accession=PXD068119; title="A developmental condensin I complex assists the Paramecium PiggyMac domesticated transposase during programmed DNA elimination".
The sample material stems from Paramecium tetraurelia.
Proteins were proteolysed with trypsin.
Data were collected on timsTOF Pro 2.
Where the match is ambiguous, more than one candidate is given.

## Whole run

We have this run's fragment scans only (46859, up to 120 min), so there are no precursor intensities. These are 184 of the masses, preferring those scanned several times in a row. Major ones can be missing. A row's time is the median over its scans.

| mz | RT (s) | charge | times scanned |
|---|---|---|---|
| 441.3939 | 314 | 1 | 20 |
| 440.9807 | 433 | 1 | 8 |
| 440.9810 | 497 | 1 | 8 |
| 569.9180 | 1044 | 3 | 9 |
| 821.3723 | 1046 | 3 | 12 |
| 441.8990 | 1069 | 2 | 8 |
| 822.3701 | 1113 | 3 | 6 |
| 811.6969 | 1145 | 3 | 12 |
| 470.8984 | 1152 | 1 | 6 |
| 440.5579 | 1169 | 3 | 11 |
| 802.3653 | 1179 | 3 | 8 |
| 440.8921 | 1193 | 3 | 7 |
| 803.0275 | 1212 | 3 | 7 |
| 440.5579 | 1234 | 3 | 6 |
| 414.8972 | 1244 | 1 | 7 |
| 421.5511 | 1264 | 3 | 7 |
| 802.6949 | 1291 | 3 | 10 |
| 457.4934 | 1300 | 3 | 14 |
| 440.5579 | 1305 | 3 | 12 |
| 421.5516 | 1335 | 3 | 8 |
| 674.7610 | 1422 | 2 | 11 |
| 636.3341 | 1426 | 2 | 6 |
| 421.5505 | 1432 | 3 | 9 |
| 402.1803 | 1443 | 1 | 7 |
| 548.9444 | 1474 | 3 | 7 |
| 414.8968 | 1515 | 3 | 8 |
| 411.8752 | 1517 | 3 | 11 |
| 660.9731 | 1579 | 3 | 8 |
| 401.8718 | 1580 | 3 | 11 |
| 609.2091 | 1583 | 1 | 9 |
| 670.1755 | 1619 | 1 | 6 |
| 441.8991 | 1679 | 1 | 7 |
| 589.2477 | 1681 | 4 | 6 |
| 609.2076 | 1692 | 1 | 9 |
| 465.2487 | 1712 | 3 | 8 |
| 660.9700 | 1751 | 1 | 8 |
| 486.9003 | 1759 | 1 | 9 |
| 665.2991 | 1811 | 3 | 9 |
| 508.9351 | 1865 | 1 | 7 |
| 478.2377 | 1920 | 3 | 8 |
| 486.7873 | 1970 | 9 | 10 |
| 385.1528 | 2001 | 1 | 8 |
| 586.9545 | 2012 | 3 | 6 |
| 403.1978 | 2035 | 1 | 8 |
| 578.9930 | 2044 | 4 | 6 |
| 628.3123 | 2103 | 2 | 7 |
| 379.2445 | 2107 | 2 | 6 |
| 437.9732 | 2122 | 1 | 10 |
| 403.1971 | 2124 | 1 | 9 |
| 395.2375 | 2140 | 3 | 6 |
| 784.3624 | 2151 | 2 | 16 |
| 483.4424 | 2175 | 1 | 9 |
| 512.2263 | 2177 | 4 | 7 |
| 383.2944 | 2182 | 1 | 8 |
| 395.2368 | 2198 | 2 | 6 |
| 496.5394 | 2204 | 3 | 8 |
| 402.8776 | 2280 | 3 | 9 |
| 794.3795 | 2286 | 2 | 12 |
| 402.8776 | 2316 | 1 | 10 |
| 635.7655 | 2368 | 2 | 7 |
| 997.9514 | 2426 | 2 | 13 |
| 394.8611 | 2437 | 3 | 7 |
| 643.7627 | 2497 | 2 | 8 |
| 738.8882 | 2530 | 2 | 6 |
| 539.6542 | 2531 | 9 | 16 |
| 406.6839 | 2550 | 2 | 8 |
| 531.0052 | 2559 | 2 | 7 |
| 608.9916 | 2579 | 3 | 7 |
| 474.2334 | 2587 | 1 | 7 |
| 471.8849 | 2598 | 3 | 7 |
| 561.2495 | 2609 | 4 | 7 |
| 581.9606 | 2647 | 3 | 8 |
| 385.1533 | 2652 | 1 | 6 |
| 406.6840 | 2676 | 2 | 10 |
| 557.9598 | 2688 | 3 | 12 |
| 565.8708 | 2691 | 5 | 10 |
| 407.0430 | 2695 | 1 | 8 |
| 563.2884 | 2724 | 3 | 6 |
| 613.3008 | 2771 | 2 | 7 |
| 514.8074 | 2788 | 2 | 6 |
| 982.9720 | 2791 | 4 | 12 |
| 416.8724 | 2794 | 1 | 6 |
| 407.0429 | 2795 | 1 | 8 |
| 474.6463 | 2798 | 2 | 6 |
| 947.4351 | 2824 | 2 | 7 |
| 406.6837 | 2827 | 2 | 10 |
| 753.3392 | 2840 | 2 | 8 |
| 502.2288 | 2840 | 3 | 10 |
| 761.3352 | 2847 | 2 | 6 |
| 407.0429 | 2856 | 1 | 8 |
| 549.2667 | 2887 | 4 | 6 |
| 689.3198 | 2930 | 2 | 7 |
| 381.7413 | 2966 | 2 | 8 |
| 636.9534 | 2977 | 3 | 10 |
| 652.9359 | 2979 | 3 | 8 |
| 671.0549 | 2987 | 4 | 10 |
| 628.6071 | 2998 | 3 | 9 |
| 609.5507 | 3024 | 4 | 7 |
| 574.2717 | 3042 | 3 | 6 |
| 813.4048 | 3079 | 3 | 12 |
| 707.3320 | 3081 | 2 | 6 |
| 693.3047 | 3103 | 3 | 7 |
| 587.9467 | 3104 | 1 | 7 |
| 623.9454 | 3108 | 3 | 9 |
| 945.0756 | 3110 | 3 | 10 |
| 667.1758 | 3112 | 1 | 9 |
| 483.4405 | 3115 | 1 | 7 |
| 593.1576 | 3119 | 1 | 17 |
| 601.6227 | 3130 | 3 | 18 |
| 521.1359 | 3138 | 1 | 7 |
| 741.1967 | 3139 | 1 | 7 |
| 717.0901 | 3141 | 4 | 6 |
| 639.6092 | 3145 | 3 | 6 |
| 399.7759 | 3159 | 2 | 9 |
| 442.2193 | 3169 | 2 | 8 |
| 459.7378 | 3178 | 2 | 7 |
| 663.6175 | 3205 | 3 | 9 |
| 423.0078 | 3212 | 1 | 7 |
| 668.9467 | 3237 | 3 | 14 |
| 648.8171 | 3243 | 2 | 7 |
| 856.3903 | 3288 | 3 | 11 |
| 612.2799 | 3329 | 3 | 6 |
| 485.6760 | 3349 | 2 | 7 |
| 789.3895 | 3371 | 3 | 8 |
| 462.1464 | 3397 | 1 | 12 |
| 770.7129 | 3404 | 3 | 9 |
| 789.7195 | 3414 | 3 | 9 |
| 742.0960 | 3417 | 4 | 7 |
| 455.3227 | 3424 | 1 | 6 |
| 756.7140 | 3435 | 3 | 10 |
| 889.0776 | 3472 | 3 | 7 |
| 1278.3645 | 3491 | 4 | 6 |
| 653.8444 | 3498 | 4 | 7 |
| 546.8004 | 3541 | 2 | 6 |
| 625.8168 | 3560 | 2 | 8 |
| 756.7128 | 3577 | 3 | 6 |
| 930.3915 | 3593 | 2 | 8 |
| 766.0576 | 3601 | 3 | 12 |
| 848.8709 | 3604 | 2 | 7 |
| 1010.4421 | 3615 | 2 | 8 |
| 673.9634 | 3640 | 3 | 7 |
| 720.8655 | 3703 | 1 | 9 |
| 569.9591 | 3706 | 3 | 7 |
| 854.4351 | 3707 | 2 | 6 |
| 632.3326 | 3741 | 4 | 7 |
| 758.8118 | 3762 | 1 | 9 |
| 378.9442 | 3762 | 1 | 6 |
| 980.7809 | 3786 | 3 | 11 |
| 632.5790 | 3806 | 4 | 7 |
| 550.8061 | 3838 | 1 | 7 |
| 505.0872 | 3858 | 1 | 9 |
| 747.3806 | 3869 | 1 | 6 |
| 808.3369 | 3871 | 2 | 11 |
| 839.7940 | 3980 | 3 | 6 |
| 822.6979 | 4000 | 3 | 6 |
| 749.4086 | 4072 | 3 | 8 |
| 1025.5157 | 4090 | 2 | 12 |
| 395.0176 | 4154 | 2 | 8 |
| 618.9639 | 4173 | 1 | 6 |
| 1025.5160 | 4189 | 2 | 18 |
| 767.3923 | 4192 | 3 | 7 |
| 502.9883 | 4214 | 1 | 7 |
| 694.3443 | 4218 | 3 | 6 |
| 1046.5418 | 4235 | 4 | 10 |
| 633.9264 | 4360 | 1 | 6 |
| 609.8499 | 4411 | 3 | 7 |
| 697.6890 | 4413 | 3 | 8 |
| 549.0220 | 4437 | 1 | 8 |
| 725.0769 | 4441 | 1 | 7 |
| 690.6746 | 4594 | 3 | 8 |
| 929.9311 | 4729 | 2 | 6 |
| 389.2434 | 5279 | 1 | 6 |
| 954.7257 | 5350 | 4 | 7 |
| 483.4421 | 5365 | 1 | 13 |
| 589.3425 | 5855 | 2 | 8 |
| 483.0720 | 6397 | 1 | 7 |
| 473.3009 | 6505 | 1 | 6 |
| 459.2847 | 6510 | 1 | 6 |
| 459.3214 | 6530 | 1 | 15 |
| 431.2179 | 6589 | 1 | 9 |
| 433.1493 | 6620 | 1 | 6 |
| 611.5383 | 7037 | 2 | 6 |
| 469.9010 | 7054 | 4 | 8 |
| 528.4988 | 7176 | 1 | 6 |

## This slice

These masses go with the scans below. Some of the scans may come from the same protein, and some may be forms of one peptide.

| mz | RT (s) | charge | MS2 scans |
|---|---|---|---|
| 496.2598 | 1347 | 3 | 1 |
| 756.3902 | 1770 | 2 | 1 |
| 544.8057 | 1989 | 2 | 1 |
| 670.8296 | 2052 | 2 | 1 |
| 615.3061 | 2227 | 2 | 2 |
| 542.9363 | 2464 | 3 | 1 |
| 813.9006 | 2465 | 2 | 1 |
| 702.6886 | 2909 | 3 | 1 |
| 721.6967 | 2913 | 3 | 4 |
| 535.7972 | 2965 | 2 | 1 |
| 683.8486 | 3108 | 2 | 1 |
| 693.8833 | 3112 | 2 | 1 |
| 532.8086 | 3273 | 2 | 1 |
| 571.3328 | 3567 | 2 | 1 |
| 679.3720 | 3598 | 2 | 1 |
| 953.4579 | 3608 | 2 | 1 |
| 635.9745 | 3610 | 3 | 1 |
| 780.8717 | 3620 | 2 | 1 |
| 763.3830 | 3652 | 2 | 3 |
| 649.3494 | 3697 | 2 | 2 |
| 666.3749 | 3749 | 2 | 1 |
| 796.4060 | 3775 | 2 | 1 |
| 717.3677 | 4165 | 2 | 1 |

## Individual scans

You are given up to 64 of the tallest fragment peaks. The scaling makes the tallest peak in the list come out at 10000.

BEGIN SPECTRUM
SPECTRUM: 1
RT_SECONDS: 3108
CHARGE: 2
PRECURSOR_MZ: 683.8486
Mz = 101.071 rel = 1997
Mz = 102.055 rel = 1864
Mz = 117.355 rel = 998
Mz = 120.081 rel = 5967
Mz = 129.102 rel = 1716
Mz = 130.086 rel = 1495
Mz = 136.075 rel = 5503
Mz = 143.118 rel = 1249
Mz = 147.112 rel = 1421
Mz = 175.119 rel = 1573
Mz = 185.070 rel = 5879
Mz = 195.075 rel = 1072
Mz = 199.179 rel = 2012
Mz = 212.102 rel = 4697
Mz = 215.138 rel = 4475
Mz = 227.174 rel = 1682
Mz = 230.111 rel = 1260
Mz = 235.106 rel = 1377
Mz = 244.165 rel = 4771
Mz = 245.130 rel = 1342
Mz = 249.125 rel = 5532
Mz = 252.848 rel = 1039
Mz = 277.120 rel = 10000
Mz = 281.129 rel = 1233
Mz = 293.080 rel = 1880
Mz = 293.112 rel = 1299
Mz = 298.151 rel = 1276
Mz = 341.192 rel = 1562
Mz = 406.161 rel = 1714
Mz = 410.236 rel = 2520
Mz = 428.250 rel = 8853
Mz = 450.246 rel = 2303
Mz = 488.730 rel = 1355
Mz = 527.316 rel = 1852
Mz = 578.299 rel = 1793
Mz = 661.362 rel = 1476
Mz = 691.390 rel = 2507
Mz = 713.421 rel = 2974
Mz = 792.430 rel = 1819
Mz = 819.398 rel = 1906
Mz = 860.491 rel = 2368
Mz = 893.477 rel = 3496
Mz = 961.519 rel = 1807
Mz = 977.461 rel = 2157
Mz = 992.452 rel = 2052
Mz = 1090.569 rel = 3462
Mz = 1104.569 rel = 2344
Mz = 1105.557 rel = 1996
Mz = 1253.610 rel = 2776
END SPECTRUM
Call: IM(diox)ETFSVVPSPK (prob. 0.90)
From: Tubulin beta chain (bPT2, P33188)
Assignments:
147.112  y1
244.165  y2
428.250  y4
527.316  y5
713.421  y7
860.491  y8
961.519  y9
1090.569  y10
1253.610  y11
277.120  b2
406.161  b3
129.102  y1-H2O
130.086  y1-NH3
410.236  y4-H2O
249.125  a2
235.106  internal FS
293.080  internal M(diox)E
102.055  immonium E
120.081  immonium F

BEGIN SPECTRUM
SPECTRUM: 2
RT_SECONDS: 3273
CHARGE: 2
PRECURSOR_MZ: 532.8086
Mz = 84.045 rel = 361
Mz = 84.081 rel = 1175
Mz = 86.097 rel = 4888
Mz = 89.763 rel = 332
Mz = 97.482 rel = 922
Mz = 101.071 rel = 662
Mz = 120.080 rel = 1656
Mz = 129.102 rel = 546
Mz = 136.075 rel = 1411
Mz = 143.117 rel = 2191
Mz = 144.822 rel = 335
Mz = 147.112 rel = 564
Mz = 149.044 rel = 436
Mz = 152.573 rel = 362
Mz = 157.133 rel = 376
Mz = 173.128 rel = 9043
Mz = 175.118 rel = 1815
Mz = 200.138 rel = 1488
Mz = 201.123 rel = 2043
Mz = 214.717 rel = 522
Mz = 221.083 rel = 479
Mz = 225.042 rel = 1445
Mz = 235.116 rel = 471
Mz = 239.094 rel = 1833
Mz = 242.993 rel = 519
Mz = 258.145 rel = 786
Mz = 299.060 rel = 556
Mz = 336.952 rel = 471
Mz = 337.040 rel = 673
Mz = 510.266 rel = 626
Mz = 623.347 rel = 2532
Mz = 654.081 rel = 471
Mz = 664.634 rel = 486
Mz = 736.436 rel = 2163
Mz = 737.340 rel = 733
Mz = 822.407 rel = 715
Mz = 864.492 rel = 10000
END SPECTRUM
Call: TVGAIITSFR (prob. 0.99)
From: UBC core domain-containing protein (GSPATT00031793001, A0BSP4)
Assignments:
175.118  y1
510.266  y4
623.347  y5
736.436  y6
864.492  y8
201.123  b2
258.145  b3
173.128  a2
86.097  immonium L/I
120.080  immonium F

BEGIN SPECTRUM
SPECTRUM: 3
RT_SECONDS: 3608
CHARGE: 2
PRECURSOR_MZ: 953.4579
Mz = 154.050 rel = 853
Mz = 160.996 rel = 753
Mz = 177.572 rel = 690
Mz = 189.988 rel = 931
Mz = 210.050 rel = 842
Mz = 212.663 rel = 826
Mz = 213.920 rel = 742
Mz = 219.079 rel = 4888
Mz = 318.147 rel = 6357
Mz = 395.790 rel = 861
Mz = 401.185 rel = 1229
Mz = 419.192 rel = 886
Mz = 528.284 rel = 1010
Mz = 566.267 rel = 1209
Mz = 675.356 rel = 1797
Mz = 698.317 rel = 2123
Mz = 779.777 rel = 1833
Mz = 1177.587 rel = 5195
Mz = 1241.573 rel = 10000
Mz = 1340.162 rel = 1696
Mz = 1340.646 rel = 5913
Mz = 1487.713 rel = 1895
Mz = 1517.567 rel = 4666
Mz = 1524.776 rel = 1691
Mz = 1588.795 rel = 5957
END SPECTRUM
Call: M(ox)AVTFVGNSTAIQEM(ox)FK (prob. 0.90)
From: Tubulin beta chain (bPT2, P33188)
Assignments:
698.317  y5
1241.573  y11
1340.646  y12
1487.713  y13
219.079  b2
318.147  b3
419.192  b4
566.267  b5
1177.587  y11-CH4SO
401.185  b4-H2O

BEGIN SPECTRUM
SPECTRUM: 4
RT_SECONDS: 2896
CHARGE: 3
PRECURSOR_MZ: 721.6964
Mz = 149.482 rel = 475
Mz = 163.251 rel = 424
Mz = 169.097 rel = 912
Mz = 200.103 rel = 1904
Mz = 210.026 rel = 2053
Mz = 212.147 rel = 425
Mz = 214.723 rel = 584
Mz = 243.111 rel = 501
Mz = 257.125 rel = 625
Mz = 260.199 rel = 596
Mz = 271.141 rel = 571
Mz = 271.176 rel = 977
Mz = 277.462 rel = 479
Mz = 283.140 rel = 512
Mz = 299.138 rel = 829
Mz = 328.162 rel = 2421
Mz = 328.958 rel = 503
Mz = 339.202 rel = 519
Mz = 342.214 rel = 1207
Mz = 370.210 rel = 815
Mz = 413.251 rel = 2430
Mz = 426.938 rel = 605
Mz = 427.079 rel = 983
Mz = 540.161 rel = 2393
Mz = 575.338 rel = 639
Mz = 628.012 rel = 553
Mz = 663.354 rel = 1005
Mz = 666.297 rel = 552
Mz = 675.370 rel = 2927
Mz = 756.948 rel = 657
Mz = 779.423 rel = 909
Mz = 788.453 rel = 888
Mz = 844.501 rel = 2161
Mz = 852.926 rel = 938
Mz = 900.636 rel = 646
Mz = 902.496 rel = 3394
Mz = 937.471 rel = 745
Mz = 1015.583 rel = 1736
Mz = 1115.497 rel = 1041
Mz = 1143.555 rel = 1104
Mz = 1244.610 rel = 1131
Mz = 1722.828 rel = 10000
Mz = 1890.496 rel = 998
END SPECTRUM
Call: AAGAGIPAFYTH(cam)TGTDTVVEK (prob. 0.20) or AAGAGIPAFYTHTGTD(cam)TVVEK (prob. 0.15) or anything else (prob. 0.65)
From: Succinyl-CoA:3-ketoacid-coenzyme A transferase (GSPATT00034787001, A0C3E1), if the peptide is right
Assignments (top candidate):
575.338  y5
1143.555  y10
1244.610  y11
1722.828  y15
200.103  b3
271.141  b4
328.162  b5
852.926  y15-H2O²⁺
257.125  internal AGAG
339.202  internal AGIP

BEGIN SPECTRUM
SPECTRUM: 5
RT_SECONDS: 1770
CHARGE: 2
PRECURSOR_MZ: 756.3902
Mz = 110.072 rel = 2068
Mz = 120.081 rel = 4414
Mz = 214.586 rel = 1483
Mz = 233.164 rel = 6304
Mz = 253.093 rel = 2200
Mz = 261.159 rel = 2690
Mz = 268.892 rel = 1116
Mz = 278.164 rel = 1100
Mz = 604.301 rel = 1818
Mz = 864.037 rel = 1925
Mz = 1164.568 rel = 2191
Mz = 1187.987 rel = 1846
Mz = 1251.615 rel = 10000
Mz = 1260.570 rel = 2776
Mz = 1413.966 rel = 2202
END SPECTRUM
Call: IFSSTTGTINQTNK (prob. 0.90)
From: S1 motif domain-containing protein (GSPATT00007718001, A0CIG6)
Assignments:
604.301  y5
1164.568  y11
261.159  b2
1251.615  b12
233.164  a2
120.081  immonium F

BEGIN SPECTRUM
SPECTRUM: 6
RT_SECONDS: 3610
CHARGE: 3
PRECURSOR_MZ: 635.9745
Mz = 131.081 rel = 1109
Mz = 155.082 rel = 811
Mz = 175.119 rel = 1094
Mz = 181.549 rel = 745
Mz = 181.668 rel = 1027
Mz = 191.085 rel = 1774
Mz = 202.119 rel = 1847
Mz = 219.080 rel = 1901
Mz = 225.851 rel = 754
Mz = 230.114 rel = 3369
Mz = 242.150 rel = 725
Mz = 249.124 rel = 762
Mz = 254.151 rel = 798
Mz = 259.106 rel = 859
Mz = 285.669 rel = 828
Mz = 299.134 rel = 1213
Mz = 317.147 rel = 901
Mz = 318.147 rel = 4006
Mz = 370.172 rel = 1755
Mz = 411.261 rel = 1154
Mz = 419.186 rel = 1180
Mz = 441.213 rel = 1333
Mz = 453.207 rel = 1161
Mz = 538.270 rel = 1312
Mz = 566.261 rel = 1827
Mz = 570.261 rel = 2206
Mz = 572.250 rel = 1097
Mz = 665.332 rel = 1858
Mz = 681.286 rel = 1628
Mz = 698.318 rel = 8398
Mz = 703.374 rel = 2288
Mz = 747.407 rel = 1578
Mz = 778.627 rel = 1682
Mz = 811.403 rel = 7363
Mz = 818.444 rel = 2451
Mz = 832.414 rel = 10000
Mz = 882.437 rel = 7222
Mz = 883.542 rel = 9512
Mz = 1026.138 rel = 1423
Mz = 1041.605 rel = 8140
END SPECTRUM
Same neutral mass as scan 3, at another charge and at about the same time. Shared peaks include scan 3's b2, b3, b5 and y5.
Call: M(ox)AVTFVGNSTAIQEM(ox)FK (prob. 0.99)
From: Tubulin beta chain (bPT2, P33188)
Assignments:
441.213  y3
570.261  y4
698.318  y5
811.403  y6
882.437  y7
219.080  b2
318.147  b3
566.261  b5
665.332  b6
681.286  y5-NH3
747.407  y6-CH4SO
818.444  y7-CH4SO
155.082  b2-CH4SO
254.151  b3-CH4SO
191.085  a2
538.270  a5
259.106  internal GNS

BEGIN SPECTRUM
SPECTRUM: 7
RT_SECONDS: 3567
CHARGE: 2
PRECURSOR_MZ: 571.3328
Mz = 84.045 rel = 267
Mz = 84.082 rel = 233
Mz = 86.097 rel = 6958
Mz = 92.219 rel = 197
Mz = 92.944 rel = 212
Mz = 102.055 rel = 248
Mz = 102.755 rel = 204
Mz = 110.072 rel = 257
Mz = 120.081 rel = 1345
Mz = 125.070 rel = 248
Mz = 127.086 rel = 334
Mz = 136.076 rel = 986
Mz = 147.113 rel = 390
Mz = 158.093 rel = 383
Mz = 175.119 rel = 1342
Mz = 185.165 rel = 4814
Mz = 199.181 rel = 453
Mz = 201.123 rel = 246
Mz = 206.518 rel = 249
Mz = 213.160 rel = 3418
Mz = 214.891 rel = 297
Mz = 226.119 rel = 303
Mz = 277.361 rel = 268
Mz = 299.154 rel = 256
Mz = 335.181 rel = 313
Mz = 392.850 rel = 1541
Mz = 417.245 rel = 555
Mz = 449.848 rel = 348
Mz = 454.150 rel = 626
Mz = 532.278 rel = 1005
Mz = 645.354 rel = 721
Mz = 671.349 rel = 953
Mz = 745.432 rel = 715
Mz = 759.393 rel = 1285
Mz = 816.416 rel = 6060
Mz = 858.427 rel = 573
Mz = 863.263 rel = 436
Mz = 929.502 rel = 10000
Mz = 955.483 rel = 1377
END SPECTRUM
Call: VLLGNLDIER (prob. 0.99)
From: Xaa-Pro aminopeptidase (GSPATT00038069001, A0CFR1)
Assignments:
175.119  y1
417.245  y3
532.278  y4
645.354  y5
759.393  y6
816.416  y7
929.502  y8
213.160  b2
158.093  y1-NH3
185.165  a2
84.045  immonium E-H2O
86.097  immonium L/I
102.055  immonium E

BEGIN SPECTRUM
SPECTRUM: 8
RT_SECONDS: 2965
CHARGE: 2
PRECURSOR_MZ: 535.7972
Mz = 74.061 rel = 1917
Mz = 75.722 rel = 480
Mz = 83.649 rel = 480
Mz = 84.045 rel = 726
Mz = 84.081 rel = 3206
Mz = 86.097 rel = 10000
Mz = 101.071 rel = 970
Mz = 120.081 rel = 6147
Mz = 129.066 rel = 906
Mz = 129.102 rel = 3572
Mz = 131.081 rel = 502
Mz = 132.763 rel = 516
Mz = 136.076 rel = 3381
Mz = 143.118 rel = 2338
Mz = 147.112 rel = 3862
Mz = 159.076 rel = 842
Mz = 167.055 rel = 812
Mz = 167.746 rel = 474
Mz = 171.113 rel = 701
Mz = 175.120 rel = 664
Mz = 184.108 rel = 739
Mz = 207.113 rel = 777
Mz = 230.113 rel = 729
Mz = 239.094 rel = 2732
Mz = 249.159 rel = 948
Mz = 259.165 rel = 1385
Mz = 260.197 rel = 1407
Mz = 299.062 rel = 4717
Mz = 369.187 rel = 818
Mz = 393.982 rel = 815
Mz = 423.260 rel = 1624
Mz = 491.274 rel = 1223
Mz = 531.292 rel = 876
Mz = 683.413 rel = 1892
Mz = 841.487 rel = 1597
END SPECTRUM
Call: AGTGTFIYLK (prob. 0.90)
From: UBC core domain-containing protein (GSPATT00031793001, A0BSP4)
Assignments:
147.112  y1
260.197  y2
423.260  y3
683.413  y5
841.487  y7
129.066  b2
230.113  b3
129.102  y1-H2O
491.274  y9-H2O²⁺
101.071  a2
131.081  internal GT-CO
159.076  internal GT
74.061  immonium T
84.081  immonium K-NH3
86.097  immonium L/I
120.081  immonium F
136.076  immonium Y

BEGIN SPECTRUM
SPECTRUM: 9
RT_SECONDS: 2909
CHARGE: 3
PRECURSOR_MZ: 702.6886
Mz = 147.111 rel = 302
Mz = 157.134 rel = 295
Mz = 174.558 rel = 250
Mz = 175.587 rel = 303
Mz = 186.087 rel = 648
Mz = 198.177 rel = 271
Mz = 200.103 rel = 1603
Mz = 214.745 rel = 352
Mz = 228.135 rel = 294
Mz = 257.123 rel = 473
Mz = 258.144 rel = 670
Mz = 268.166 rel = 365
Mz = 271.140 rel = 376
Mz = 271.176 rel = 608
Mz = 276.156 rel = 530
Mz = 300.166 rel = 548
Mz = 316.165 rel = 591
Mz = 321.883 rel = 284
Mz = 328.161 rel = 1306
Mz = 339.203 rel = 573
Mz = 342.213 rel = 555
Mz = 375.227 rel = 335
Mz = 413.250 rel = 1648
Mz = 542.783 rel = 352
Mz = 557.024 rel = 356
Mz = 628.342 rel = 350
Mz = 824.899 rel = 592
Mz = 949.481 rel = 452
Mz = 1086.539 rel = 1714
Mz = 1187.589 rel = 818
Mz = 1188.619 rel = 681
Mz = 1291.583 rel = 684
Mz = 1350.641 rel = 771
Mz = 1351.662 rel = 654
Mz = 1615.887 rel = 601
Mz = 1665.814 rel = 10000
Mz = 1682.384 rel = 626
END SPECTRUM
Call: AAGAGIPAFYTHTGTDTVVEK (prob. 0.99)
From: Succinyl-CoA:3-ketoacid-coenzyme A transferase (GSPATT00034787001, A0C3E1)
Assignments:
147.111  y1
276.156  y2
375.227  y3
949.481  y9
1086.539  y10
1187.589  y11
1350.641  y12
1665.814  y15
200.103  b3
271.140  b4
328.161  b5
258.144  y2-H2O
824.899  y15-NH3²⁺
300.166  a5
186.087  internal GAG
257.123  internal AGAG
268.166  internal GIP
316.165  internal PAF
339.203  internal AGIP

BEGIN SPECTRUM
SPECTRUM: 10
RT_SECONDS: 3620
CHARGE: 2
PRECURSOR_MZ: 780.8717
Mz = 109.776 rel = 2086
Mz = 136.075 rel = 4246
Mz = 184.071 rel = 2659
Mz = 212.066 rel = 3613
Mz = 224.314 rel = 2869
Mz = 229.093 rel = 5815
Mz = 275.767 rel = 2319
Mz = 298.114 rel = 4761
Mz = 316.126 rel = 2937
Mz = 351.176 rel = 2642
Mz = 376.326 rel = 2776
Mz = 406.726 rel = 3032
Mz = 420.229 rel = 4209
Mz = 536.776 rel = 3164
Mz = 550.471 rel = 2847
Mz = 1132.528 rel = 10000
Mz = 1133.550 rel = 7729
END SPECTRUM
Call: NNSITDYGLYC(cam)LK (prob. 0.90)
From: UBC core domain-containing protein (GSPATT00031793001, A0BSP4)
Assignments:
420.229  y3
1132.528  y9
229.093  b2
316.126  b3
212.066  b2-NH3
298.114  b3-H2O
136.075  immonium Y

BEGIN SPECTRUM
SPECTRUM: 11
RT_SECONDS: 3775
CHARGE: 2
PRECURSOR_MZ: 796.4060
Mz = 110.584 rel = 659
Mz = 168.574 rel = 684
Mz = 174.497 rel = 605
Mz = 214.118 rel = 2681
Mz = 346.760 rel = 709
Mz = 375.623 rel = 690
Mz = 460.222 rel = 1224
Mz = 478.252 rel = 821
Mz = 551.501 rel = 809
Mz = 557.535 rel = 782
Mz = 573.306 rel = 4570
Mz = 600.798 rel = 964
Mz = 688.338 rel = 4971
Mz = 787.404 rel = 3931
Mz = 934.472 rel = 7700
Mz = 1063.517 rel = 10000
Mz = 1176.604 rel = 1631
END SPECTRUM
Call: VNTTLEFVDLGNNR (prob. 0.99)
From: UBC core domain-containing protein (GSPATT00031793001, A0BSP4)
Assignments:
460.222  y4
573.306  y5
688.338  y6
787.404  y7
934.472  y8
1063.517  y9
1176.604  y10
214.118  b2

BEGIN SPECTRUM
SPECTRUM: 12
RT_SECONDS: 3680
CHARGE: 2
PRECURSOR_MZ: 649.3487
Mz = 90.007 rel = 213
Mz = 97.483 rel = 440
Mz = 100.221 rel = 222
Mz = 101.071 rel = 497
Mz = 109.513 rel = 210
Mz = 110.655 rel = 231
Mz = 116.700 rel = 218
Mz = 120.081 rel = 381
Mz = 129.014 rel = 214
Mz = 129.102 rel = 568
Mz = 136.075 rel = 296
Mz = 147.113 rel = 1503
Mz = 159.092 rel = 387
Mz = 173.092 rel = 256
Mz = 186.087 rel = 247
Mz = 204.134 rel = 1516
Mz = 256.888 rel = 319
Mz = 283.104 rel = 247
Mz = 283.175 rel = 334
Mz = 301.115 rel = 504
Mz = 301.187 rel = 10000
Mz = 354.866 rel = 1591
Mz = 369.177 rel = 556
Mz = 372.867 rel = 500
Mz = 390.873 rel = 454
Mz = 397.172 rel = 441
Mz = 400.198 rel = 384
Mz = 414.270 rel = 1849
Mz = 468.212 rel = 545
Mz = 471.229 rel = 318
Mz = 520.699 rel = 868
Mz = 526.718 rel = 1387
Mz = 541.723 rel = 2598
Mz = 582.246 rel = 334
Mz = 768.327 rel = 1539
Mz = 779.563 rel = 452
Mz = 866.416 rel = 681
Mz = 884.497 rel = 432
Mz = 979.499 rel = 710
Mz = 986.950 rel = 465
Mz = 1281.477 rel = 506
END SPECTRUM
Call: QGDIANWVIPGK (prob. 0.99)
From: Succinyl-CoA:3-ketoacid-coenzyme A transferase (GSPATT00034787001, A0C3E1)
Assignments:
147.113  y1
204.134  y2
301.187  y3
414.270  y4
884.497  y8
186.087  b2
301.115  b3
129.102  y1-H2O
283.175  y3-H2O
283.104  b3-H2O
397.172  b4-NH3
468.212  b5-NH3
582.246  b6-NH3
768.327  b7-NH3
866.416  b8-H2O
979.499  b9-H2O
101.071  a1
400.198  internal NWV
159.092  immonium W

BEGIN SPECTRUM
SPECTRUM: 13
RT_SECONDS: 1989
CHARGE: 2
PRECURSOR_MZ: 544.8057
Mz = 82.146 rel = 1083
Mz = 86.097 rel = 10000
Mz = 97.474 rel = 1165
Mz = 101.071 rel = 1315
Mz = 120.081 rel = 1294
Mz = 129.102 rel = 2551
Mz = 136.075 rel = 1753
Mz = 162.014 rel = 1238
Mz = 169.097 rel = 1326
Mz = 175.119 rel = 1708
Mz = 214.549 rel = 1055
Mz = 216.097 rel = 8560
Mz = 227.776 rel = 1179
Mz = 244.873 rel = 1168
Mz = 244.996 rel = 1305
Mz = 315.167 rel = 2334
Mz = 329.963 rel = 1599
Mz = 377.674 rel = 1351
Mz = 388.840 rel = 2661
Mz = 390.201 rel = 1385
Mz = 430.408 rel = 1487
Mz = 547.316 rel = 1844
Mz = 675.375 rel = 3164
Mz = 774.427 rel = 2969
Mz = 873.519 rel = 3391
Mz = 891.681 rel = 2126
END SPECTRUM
Call: TNVVQSVVSR (prob. 0.85) or anything else (prob. 0.15)
From: SAC domain-containing protein (GSPATT00038474001, A0CHV5)
Assignments:
175.119  y1
547.316  y5
675.375  y6
873.519  y8
216.097  b2
315.167  b3
101.071  immonium Q

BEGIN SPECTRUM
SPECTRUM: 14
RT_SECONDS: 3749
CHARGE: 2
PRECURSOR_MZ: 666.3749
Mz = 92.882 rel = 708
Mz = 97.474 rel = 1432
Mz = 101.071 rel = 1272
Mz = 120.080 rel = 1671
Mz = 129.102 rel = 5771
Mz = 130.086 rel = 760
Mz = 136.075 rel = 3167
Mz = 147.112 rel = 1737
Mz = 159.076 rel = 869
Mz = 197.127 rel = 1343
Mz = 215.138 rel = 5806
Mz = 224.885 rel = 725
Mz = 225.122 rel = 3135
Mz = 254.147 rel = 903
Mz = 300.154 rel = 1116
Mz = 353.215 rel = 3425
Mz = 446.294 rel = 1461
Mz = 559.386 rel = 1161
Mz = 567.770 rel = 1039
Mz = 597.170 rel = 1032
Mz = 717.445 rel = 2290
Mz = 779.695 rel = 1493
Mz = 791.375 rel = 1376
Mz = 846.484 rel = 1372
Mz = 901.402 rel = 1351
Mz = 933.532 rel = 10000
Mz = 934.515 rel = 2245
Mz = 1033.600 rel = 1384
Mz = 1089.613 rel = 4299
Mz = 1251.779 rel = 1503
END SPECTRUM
Call: ELGVSESALSLVK (prob. 0.99)
From: Trichocyst matrix protein (GSPATT00011691001, A0CZA1)
Assignments:
147.112  y1
446.294  y4
559.386  y5
717.445  y7
846.484  y8
933.532  y9
1089.613  y11
300.154  b3
129.102  y1-H2O
130.086  y1-NH3
225.122  b2-H2O
215.138  a2
159.076  internal SA

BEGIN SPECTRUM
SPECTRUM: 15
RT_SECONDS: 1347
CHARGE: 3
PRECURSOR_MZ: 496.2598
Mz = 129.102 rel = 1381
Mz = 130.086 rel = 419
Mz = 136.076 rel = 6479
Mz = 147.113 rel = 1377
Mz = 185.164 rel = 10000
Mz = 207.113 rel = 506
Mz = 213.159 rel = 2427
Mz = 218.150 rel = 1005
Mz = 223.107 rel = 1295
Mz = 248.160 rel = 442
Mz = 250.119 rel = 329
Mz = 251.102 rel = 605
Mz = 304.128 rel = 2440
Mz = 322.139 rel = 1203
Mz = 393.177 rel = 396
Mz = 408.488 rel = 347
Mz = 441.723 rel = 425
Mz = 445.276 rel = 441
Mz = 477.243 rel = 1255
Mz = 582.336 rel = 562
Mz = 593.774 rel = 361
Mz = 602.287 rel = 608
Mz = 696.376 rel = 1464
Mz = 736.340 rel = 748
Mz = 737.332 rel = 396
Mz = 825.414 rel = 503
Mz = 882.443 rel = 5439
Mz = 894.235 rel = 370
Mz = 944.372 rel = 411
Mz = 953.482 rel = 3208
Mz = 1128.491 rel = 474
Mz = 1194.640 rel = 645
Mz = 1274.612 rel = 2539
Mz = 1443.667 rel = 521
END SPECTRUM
Call: VIASYAGENHNLAK (prob. 0.99)
From: a variant or close relative of Succinyl-CoA:3-ketoacid-coenzyme A transferase (GSPATT00034787001, A0C3E1)
Assignments:
147.113  y1
218.150  y2
445.276  y4
582.336  y5
696.376  y6
825.414  y7
882.443  y8
441.723  y8²⁺
953.482  y9
477.243  y9²⁺
602.287  y11²⁺
1274.612  y12
213.159  b2
129.102  y1-H2O
130.086  y1-NH3
593.774  y11-NH3²⁺
185.164  a2
223.107  internal SY-CO
251.102  internal SY
304.128  internal ASY-H2O
322.139  internal ASY
393.177  internal ASYA
136.076  immonium Y

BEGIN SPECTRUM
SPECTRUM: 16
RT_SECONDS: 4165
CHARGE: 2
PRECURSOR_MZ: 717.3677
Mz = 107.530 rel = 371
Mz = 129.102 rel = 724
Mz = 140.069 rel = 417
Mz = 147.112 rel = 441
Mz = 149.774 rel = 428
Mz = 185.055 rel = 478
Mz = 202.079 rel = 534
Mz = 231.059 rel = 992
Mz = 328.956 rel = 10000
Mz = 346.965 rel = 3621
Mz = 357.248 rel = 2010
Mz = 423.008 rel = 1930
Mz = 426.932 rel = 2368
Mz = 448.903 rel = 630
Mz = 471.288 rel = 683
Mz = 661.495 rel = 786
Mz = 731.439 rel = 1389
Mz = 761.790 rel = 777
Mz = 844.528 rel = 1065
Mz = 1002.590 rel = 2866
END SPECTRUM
Call: DDNSGTLFINPIK (prob. 0.99)
From: Xaa-Pro aminopeptidase (GSPATT00038069001, A0CFR1)
Assignments:
147.112  y1
357.248  y3
471.288  y4
731.439  y6
844.528  y7
1002.590  y9
231.059  b2
129.102  y1-H2O

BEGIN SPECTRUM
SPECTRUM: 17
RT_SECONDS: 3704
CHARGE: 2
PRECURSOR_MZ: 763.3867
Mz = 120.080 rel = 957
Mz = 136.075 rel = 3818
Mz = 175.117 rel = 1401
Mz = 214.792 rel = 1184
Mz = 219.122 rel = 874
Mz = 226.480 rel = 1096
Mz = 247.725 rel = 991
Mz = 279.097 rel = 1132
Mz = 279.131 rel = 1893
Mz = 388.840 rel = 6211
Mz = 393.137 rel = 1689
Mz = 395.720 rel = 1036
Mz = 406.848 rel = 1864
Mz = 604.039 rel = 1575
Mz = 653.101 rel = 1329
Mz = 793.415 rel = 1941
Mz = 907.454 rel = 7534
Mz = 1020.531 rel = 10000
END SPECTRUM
Call: YDNLLNNEYLVR (prob. 0.99)
From: HTH La-type RNA-binding domain-containing protein (GSPATT00011388001, A0CYC1)
Assignments:
175.117  y1
793.415  y6
907.454  y7
1020.531  y8
279.097  b2
393.137  b3
136.075  immonium Y

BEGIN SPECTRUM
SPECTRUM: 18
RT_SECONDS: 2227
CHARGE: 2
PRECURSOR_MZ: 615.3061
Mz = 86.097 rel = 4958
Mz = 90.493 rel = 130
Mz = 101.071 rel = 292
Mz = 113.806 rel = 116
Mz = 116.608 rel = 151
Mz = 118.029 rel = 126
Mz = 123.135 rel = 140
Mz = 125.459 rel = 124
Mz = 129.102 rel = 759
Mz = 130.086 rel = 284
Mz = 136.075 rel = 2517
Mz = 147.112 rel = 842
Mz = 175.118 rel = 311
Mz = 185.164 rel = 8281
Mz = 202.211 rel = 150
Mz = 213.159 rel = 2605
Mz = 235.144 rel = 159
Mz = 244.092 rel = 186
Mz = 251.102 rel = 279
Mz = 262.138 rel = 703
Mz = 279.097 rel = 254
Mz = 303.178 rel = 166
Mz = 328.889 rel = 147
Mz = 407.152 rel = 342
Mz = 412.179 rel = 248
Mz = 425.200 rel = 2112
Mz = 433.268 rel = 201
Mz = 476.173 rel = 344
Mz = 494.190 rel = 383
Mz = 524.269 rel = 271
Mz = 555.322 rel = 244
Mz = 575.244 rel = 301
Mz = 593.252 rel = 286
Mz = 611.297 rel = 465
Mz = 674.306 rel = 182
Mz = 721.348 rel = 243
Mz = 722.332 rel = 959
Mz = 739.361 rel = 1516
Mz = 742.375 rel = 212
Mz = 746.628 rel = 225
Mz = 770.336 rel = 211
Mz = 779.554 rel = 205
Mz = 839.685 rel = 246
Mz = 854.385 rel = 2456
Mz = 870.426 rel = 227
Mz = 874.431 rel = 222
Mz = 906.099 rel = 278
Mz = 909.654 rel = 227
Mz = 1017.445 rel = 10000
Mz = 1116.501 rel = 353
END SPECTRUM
Call: LVYDQSVYDK (prob. 0.99)
From: Succinyl-CoA:3-ketoacid-coenzyme A transferase (GSPATT00034787001, A0C3E1)
Assignments:
147.112  y1
262.138  y2
425.200  y3
524.269  y4
611.297  y5
739.361  y6
854.385  y7
1017.445  y8
213.159  b2
129.102  y1-H2O
130.086  y1-NH3
721.348  y6-H2O
722.332  y6-NH3
185.164  a2
244.092  internal DQ
251.102  internal YD-CO
279.097  internal YD
407.152  internal YDQ
86.097  immonium L/I
101.071  immonium Q
136.075  immonium Y

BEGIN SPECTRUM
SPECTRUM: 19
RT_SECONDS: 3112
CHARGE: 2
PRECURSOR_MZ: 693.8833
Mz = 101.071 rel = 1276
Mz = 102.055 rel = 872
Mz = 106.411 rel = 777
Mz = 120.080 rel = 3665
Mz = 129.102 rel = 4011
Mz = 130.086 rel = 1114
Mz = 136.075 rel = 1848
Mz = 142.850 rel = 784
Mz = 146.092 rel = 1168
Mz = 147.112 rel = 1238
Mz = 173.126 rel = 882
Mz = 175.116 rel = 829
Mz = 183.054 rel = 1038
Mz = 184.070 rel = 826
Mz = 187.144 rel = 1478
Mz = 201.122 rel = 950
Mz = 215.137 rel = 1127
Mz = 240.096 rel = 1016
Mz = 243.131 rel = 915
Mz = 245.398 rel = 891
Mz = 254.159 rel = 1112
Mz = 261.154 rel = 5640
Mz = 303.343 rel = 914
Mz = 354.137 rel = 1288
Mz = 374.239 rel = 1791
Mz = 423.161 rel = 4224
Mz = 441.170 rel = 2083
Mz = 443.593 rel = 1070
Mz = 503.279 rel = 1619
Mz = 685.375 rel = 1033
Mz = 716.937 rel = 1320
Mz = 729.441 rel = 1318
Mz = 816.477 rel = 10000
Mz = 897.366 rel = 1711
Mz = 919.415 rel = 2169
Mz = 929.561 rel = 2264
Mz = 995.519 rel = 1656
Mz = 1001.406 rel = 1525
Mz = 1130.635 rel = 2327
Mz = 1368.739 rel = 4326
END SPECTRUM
Call: QQNSLSIIEINK (prob. 0.99)
From: UBC core domain-containing protein (GSPATT00031793001, A0BSP4)
Assignments:
147.112  y1
261.154  y2
374.239  y3
503.279  y4
729.441  y6
816.477  y7
929.561  y8
1130.635  y10
129.102  y1-H2O
130.086  y1-NH3
240.096  b2-NH3
354.137  b3-NH3
441.170  b4-NH3
995.519  b9-H2O
101.071  a1
173.126  internal SL-CO
201.122  internal SL
215.137  internal IE-CO
243.131  internal IE
102.055  immonium E

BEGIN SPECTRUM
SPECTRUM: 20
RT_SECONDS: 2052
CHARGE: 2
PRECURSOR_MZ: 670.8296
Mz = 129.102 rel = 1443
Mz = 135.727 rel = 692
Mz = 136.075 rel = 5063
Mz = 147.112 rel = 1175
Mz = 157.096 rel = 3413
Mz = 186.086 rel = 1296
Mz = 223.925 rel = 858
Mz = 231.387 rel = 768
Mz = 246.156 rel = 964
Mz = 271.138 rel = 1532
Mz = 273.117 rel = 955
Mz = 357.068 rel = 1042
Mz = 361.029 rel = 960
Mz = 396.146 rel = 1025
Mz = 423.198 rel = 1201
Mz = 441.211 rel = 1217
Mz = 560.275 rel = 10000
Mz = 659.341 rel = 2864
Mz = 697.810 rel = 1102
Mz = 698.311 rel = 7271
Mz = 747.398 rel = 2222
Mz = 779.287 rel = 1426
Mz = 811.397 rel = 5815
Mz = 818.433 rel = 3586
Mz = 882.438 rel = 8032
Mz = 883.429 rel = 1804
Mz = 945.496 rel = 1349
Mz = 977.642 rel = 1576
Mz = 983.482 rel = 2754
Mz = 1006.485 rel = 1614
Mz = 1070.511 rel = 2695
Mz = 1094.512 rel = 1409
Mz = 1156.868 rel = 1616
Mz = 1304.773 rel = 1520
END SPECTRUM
Relative to scan 6, the neutral mass is about 565.26 Da lighter. The peaks in common include that scan's y3, y5, y6 and y7.
Call: VGNSTAIQEM(ox)FK (prob. 0.99)
From: Tubulin beta chain (bPT2, P33188)
Assignments:
147.112  y1
441.211  y3
698.311  y5
811.397  y6
882.438  y7
983.482  y8
1070.511  y9
157.096  b2
271.138  b3
747.398  y6-CH4SO
818.433  y7-CH4SO
129.102  a2

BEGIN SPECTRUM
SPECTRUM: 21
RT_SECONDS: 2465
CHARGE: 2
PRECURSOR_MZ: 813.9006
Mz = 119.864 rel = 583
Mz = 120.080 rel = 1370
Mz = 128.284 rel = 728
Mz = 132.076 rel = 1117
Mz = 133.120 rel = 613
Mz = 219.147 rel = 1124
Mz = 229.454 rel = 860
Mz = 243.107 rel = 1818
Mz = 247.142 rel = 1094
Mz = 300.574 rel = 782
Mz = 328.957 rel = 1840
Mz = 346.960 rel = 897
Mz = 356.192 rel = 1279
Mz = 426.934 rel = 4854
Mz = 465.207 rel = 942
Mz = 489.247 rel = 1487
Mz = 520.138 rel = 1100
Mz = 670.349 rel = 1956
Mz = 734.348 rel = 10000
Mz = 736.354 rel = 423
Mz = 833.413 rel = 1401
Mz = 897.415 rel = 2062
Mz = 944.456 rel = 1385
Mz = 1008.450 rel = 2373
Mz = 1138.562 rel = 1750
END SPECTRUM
Call: FVNQLQYPATGM(ox)NK (prob. 0.90)
From: a variant or close relative of Succinyl-CoA:3-ketoacid-coenzyme A transferase (GSPATT00034787001, A0C3E1)
Assignments:
465.207  y4
734.348  y7
897.415  y8
1138.562  y10
247.142  b2
489.247  b4
670.349  y7-CH4SO
833.413  y8-CH4SO
1008.450  y9-NH3
219.147  a2
243.107  internal NQ
356.192  internal NQL
120.080  immonium F

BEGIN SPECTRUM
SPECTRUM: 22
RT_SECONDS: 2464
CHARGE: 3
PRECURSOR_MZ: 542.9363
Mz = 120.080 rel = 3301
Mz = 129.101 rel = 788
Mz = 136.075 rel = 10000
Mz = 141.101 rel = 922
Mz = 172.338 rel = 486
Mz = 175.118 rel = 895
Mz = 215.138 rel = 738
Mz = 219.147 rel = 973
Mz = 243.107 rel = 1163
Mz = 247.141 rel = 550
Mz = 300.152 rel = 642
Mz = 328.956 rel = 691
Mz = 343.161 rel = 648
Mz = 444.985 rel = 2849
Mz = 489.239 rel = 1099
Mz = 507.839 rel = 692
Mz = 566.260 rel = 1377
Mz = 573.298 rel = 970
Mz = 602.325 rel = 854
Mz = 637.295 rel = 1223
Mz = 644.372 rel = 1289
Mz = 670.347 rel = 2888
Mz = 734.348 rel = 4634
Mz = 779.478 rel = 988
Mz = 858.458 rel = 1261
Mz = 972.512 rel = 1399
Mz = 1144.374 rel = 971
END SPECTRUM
The same neutral mass as scan 21, at another charge and at about the same time. Recurring here: that scan's b2, b4 and y7.
Call: FVNQLQYPATGM(ox)NK (prob. 0.90)
From: a variant or close relative of Succinyl-CoA:3-ketoacid-coenzyme A transferase (GSPATT00034787001, A0C3E1)
Assignments:
566.260  y5
637.295  y6
734.348  y7
247.141  b2
489.239  b4
602.325  b5
129.101  y1-H2O
573.298  y6-CH4SO
670.347  y7-CH4SO
972.512  b8-H2O
219.147  a2
243.107  internal NQ
120.080  immonium F
136.075  immonium Y

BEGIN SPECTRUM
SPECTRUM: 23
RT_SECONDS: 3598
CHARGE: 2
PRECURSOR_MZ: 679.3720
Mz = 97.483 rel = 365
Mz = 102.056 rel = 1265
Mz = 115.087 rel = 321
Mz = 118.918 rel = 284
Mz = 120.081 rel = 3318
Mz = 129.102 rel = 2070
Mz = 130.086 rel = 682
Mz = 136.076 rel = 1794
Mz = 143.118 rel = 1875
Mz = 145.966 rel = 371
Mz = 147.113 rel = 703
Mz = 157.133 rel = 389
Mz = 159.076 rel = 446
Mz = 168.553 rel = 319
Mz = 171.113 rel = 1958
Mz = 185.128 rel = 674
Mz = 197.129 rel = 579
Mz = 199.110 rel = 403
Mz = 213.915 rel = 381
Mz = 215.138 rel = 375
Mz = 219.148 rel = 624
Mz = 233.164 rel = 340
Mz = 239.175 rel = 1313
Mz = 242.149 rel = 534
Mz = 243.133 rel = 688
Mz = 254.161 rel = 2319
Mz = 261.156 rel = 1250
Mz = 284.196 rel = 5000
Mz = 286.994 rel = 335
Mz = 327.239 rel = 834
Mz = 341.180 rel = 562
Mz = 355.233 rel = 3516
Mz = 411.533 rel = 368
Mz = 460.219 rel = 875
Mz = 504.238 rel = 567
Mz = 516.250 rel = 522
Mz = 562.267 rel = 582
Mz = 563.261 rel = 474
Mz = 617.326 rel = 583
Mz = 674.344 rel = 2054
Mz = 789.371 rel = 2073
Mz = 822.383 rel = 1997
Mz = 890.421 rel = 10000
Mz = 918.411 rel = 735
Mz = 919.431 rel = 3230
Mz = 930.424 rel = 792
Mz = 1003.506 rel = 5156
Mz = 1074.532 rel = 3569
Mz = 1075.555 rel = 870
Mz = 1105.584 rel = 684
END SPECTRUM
Call: GLLAITDGLNENK (prob. 0.99)
From: UBC core domain-containing protein (GSPATT00031793001, A0BSP4)
Assignments:
147.113  y1
261.156  y2
504.238  y4
617.326  y5
674.344  y6
789.371  y7
890.421  y8
1003.506  y9
1074.532  y10
171.113  b2
284.196  b3
355.233  b4
129.102  y1-H2O
130.086  y1-NH3
143.118  a2
327.239  a4
157.133  internal LA-CO
185.128  internal LA
197.129  internal IT-H2O
215.138  internal IT
102.056  immonium E

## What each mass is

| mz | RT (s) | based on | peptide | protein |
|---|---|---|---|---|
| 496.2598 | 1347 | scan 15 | VIASYAGENHNLAK | a variant or close relative of Succinyl-CoA:3-ketoacid-coenzyme A transferase (A0C3E1) |
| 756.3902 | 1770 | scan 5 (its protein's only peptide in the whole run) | IFSSTTGTINQTNK | S1 motif domain-containing protein (A0CIG6) (rests on one peptide) |
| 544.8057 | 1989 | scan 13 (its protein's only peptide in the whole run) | TNVVQSVVSR | SAC domain-containing protein (A0CHV5) (rests on one peptide) |
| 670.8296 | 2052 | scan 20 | VGNSTAIQEM(ox)FK | bPT2 |
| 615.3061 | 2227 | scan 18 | LVYDQSVYDK | Succinyl-CoA:3-ketoacid-coenzyme A transferase (A0C3E1) |
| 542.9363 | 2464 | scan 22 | FVNQLQYPATGM(ox)NK | a variant or close relative of Succinyl-CoA:3-ketoacid-coenzyme A transferase (A0C3E1) |
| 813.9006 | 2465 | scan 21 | FVNQLQYPATGM(ox)NK | a variant or close relative of Succinyl-CoA:3-ketoacid-coenzyme A transferase (A0C3E1) |
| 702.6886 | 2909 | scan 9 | AAGAGIPAFYTHTGTDTVVEK | Succinyl-CoA:3-ketoacid-coenzyme A transferase (A0C3E1) |
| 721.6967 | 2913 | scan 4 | AAGAGIPAFYTH(cam)TGTDTVVEK (only a guess) | Succinyl-CoA:3-ketoacid-coenzyme A transferase (A0C3E1), if the peptide is right |
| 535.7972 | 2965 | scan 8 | AGTGTFIYLK | UBC core domain-containing protein (A0BSP4) |
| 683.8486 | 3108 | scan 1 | IM(diox)ETFSVVPSPK | bPT2 |
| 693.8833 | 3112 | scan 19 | QQNSLSIIEINK | UBC core domain-containing protein (A0BSP4) |
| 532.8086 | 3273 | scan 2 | TVGAIITSFR | UBC core domain-containing protein (A0BSP4) |
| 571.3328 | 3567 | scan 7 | VLLGNLDIER | Xaa-Pro aminopeptidase (A0CFR1) |
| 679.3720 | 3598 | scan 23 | GLLAITDGLNENK | UBC core domain-containing protein (A0BSP4) |
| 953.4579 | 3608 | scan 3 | M(ox)AVTFVGNSTAIQEM(ox)FK | bPT2 |
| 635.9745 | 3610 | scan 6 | M(ox)AVTFVGNSTAIQEM(ox)FK | bPT2 |
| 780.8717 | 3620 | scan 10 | NNSITDYGLYC(cam)LK | UBC core domain-containing protein (A0BSP4) |
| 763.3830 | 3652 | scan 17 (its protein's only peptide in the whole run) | YDNLLNNEYLVR | HTH La-type RNA-binding domain-containing protein (A0CYC1) (rests on one peptide) |
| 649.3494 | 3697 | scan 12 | QGDIANWVIPGK | Succinyl-CoA:3-ketoacid-coenzyme A transferase (A0C3E1) |
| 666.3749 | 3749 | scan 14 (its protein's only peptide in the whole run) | ELGVSESALSLVK | Trichocyst matrix protein (A0CZA1) (rests on one peptide) |
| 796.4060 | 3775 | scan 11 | VNTTLEFVDLGNNR | UBC core domain-containing protein (A0BSP4) |
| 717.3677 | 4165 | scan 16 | DDNSGTLFINPIK | Xaa-Pro aminopeptidase (A0CFR1) |

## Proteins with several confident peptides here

- Scans 1, 3, 6 and 20: 3 peptides of Tubulin beta chain (bPT2, P33188). These scans cover residues 163-174 and 363-379 of its 442 residues.
- Scans 2, 8, 10, 11, 19 and 23: 6 peptides of UBC core domain-containing protein (GSPATT00031793001, A0BSP4). These scans cover residues 782-793, 837-846, 1198-1211, 1216-1228, 1263-1275 and 1384-1393 of its 1435 residues.
- Scans 7 and 16: 2 peptides of Xaa-Pro aminopeptidase (GSPATT00038069001, A0CFR1). These scans cover residues 219-231 and 420-429 of its 582 residues.
- Scans 9, 12, 15, 18, 21 and 22: 5 peptides of Succinyl-CoA:3-ketoacid-coenzyme A transferase (GSPATT00034787001, A0C3E1) or of its close relatives. Scan 4 may belong here too.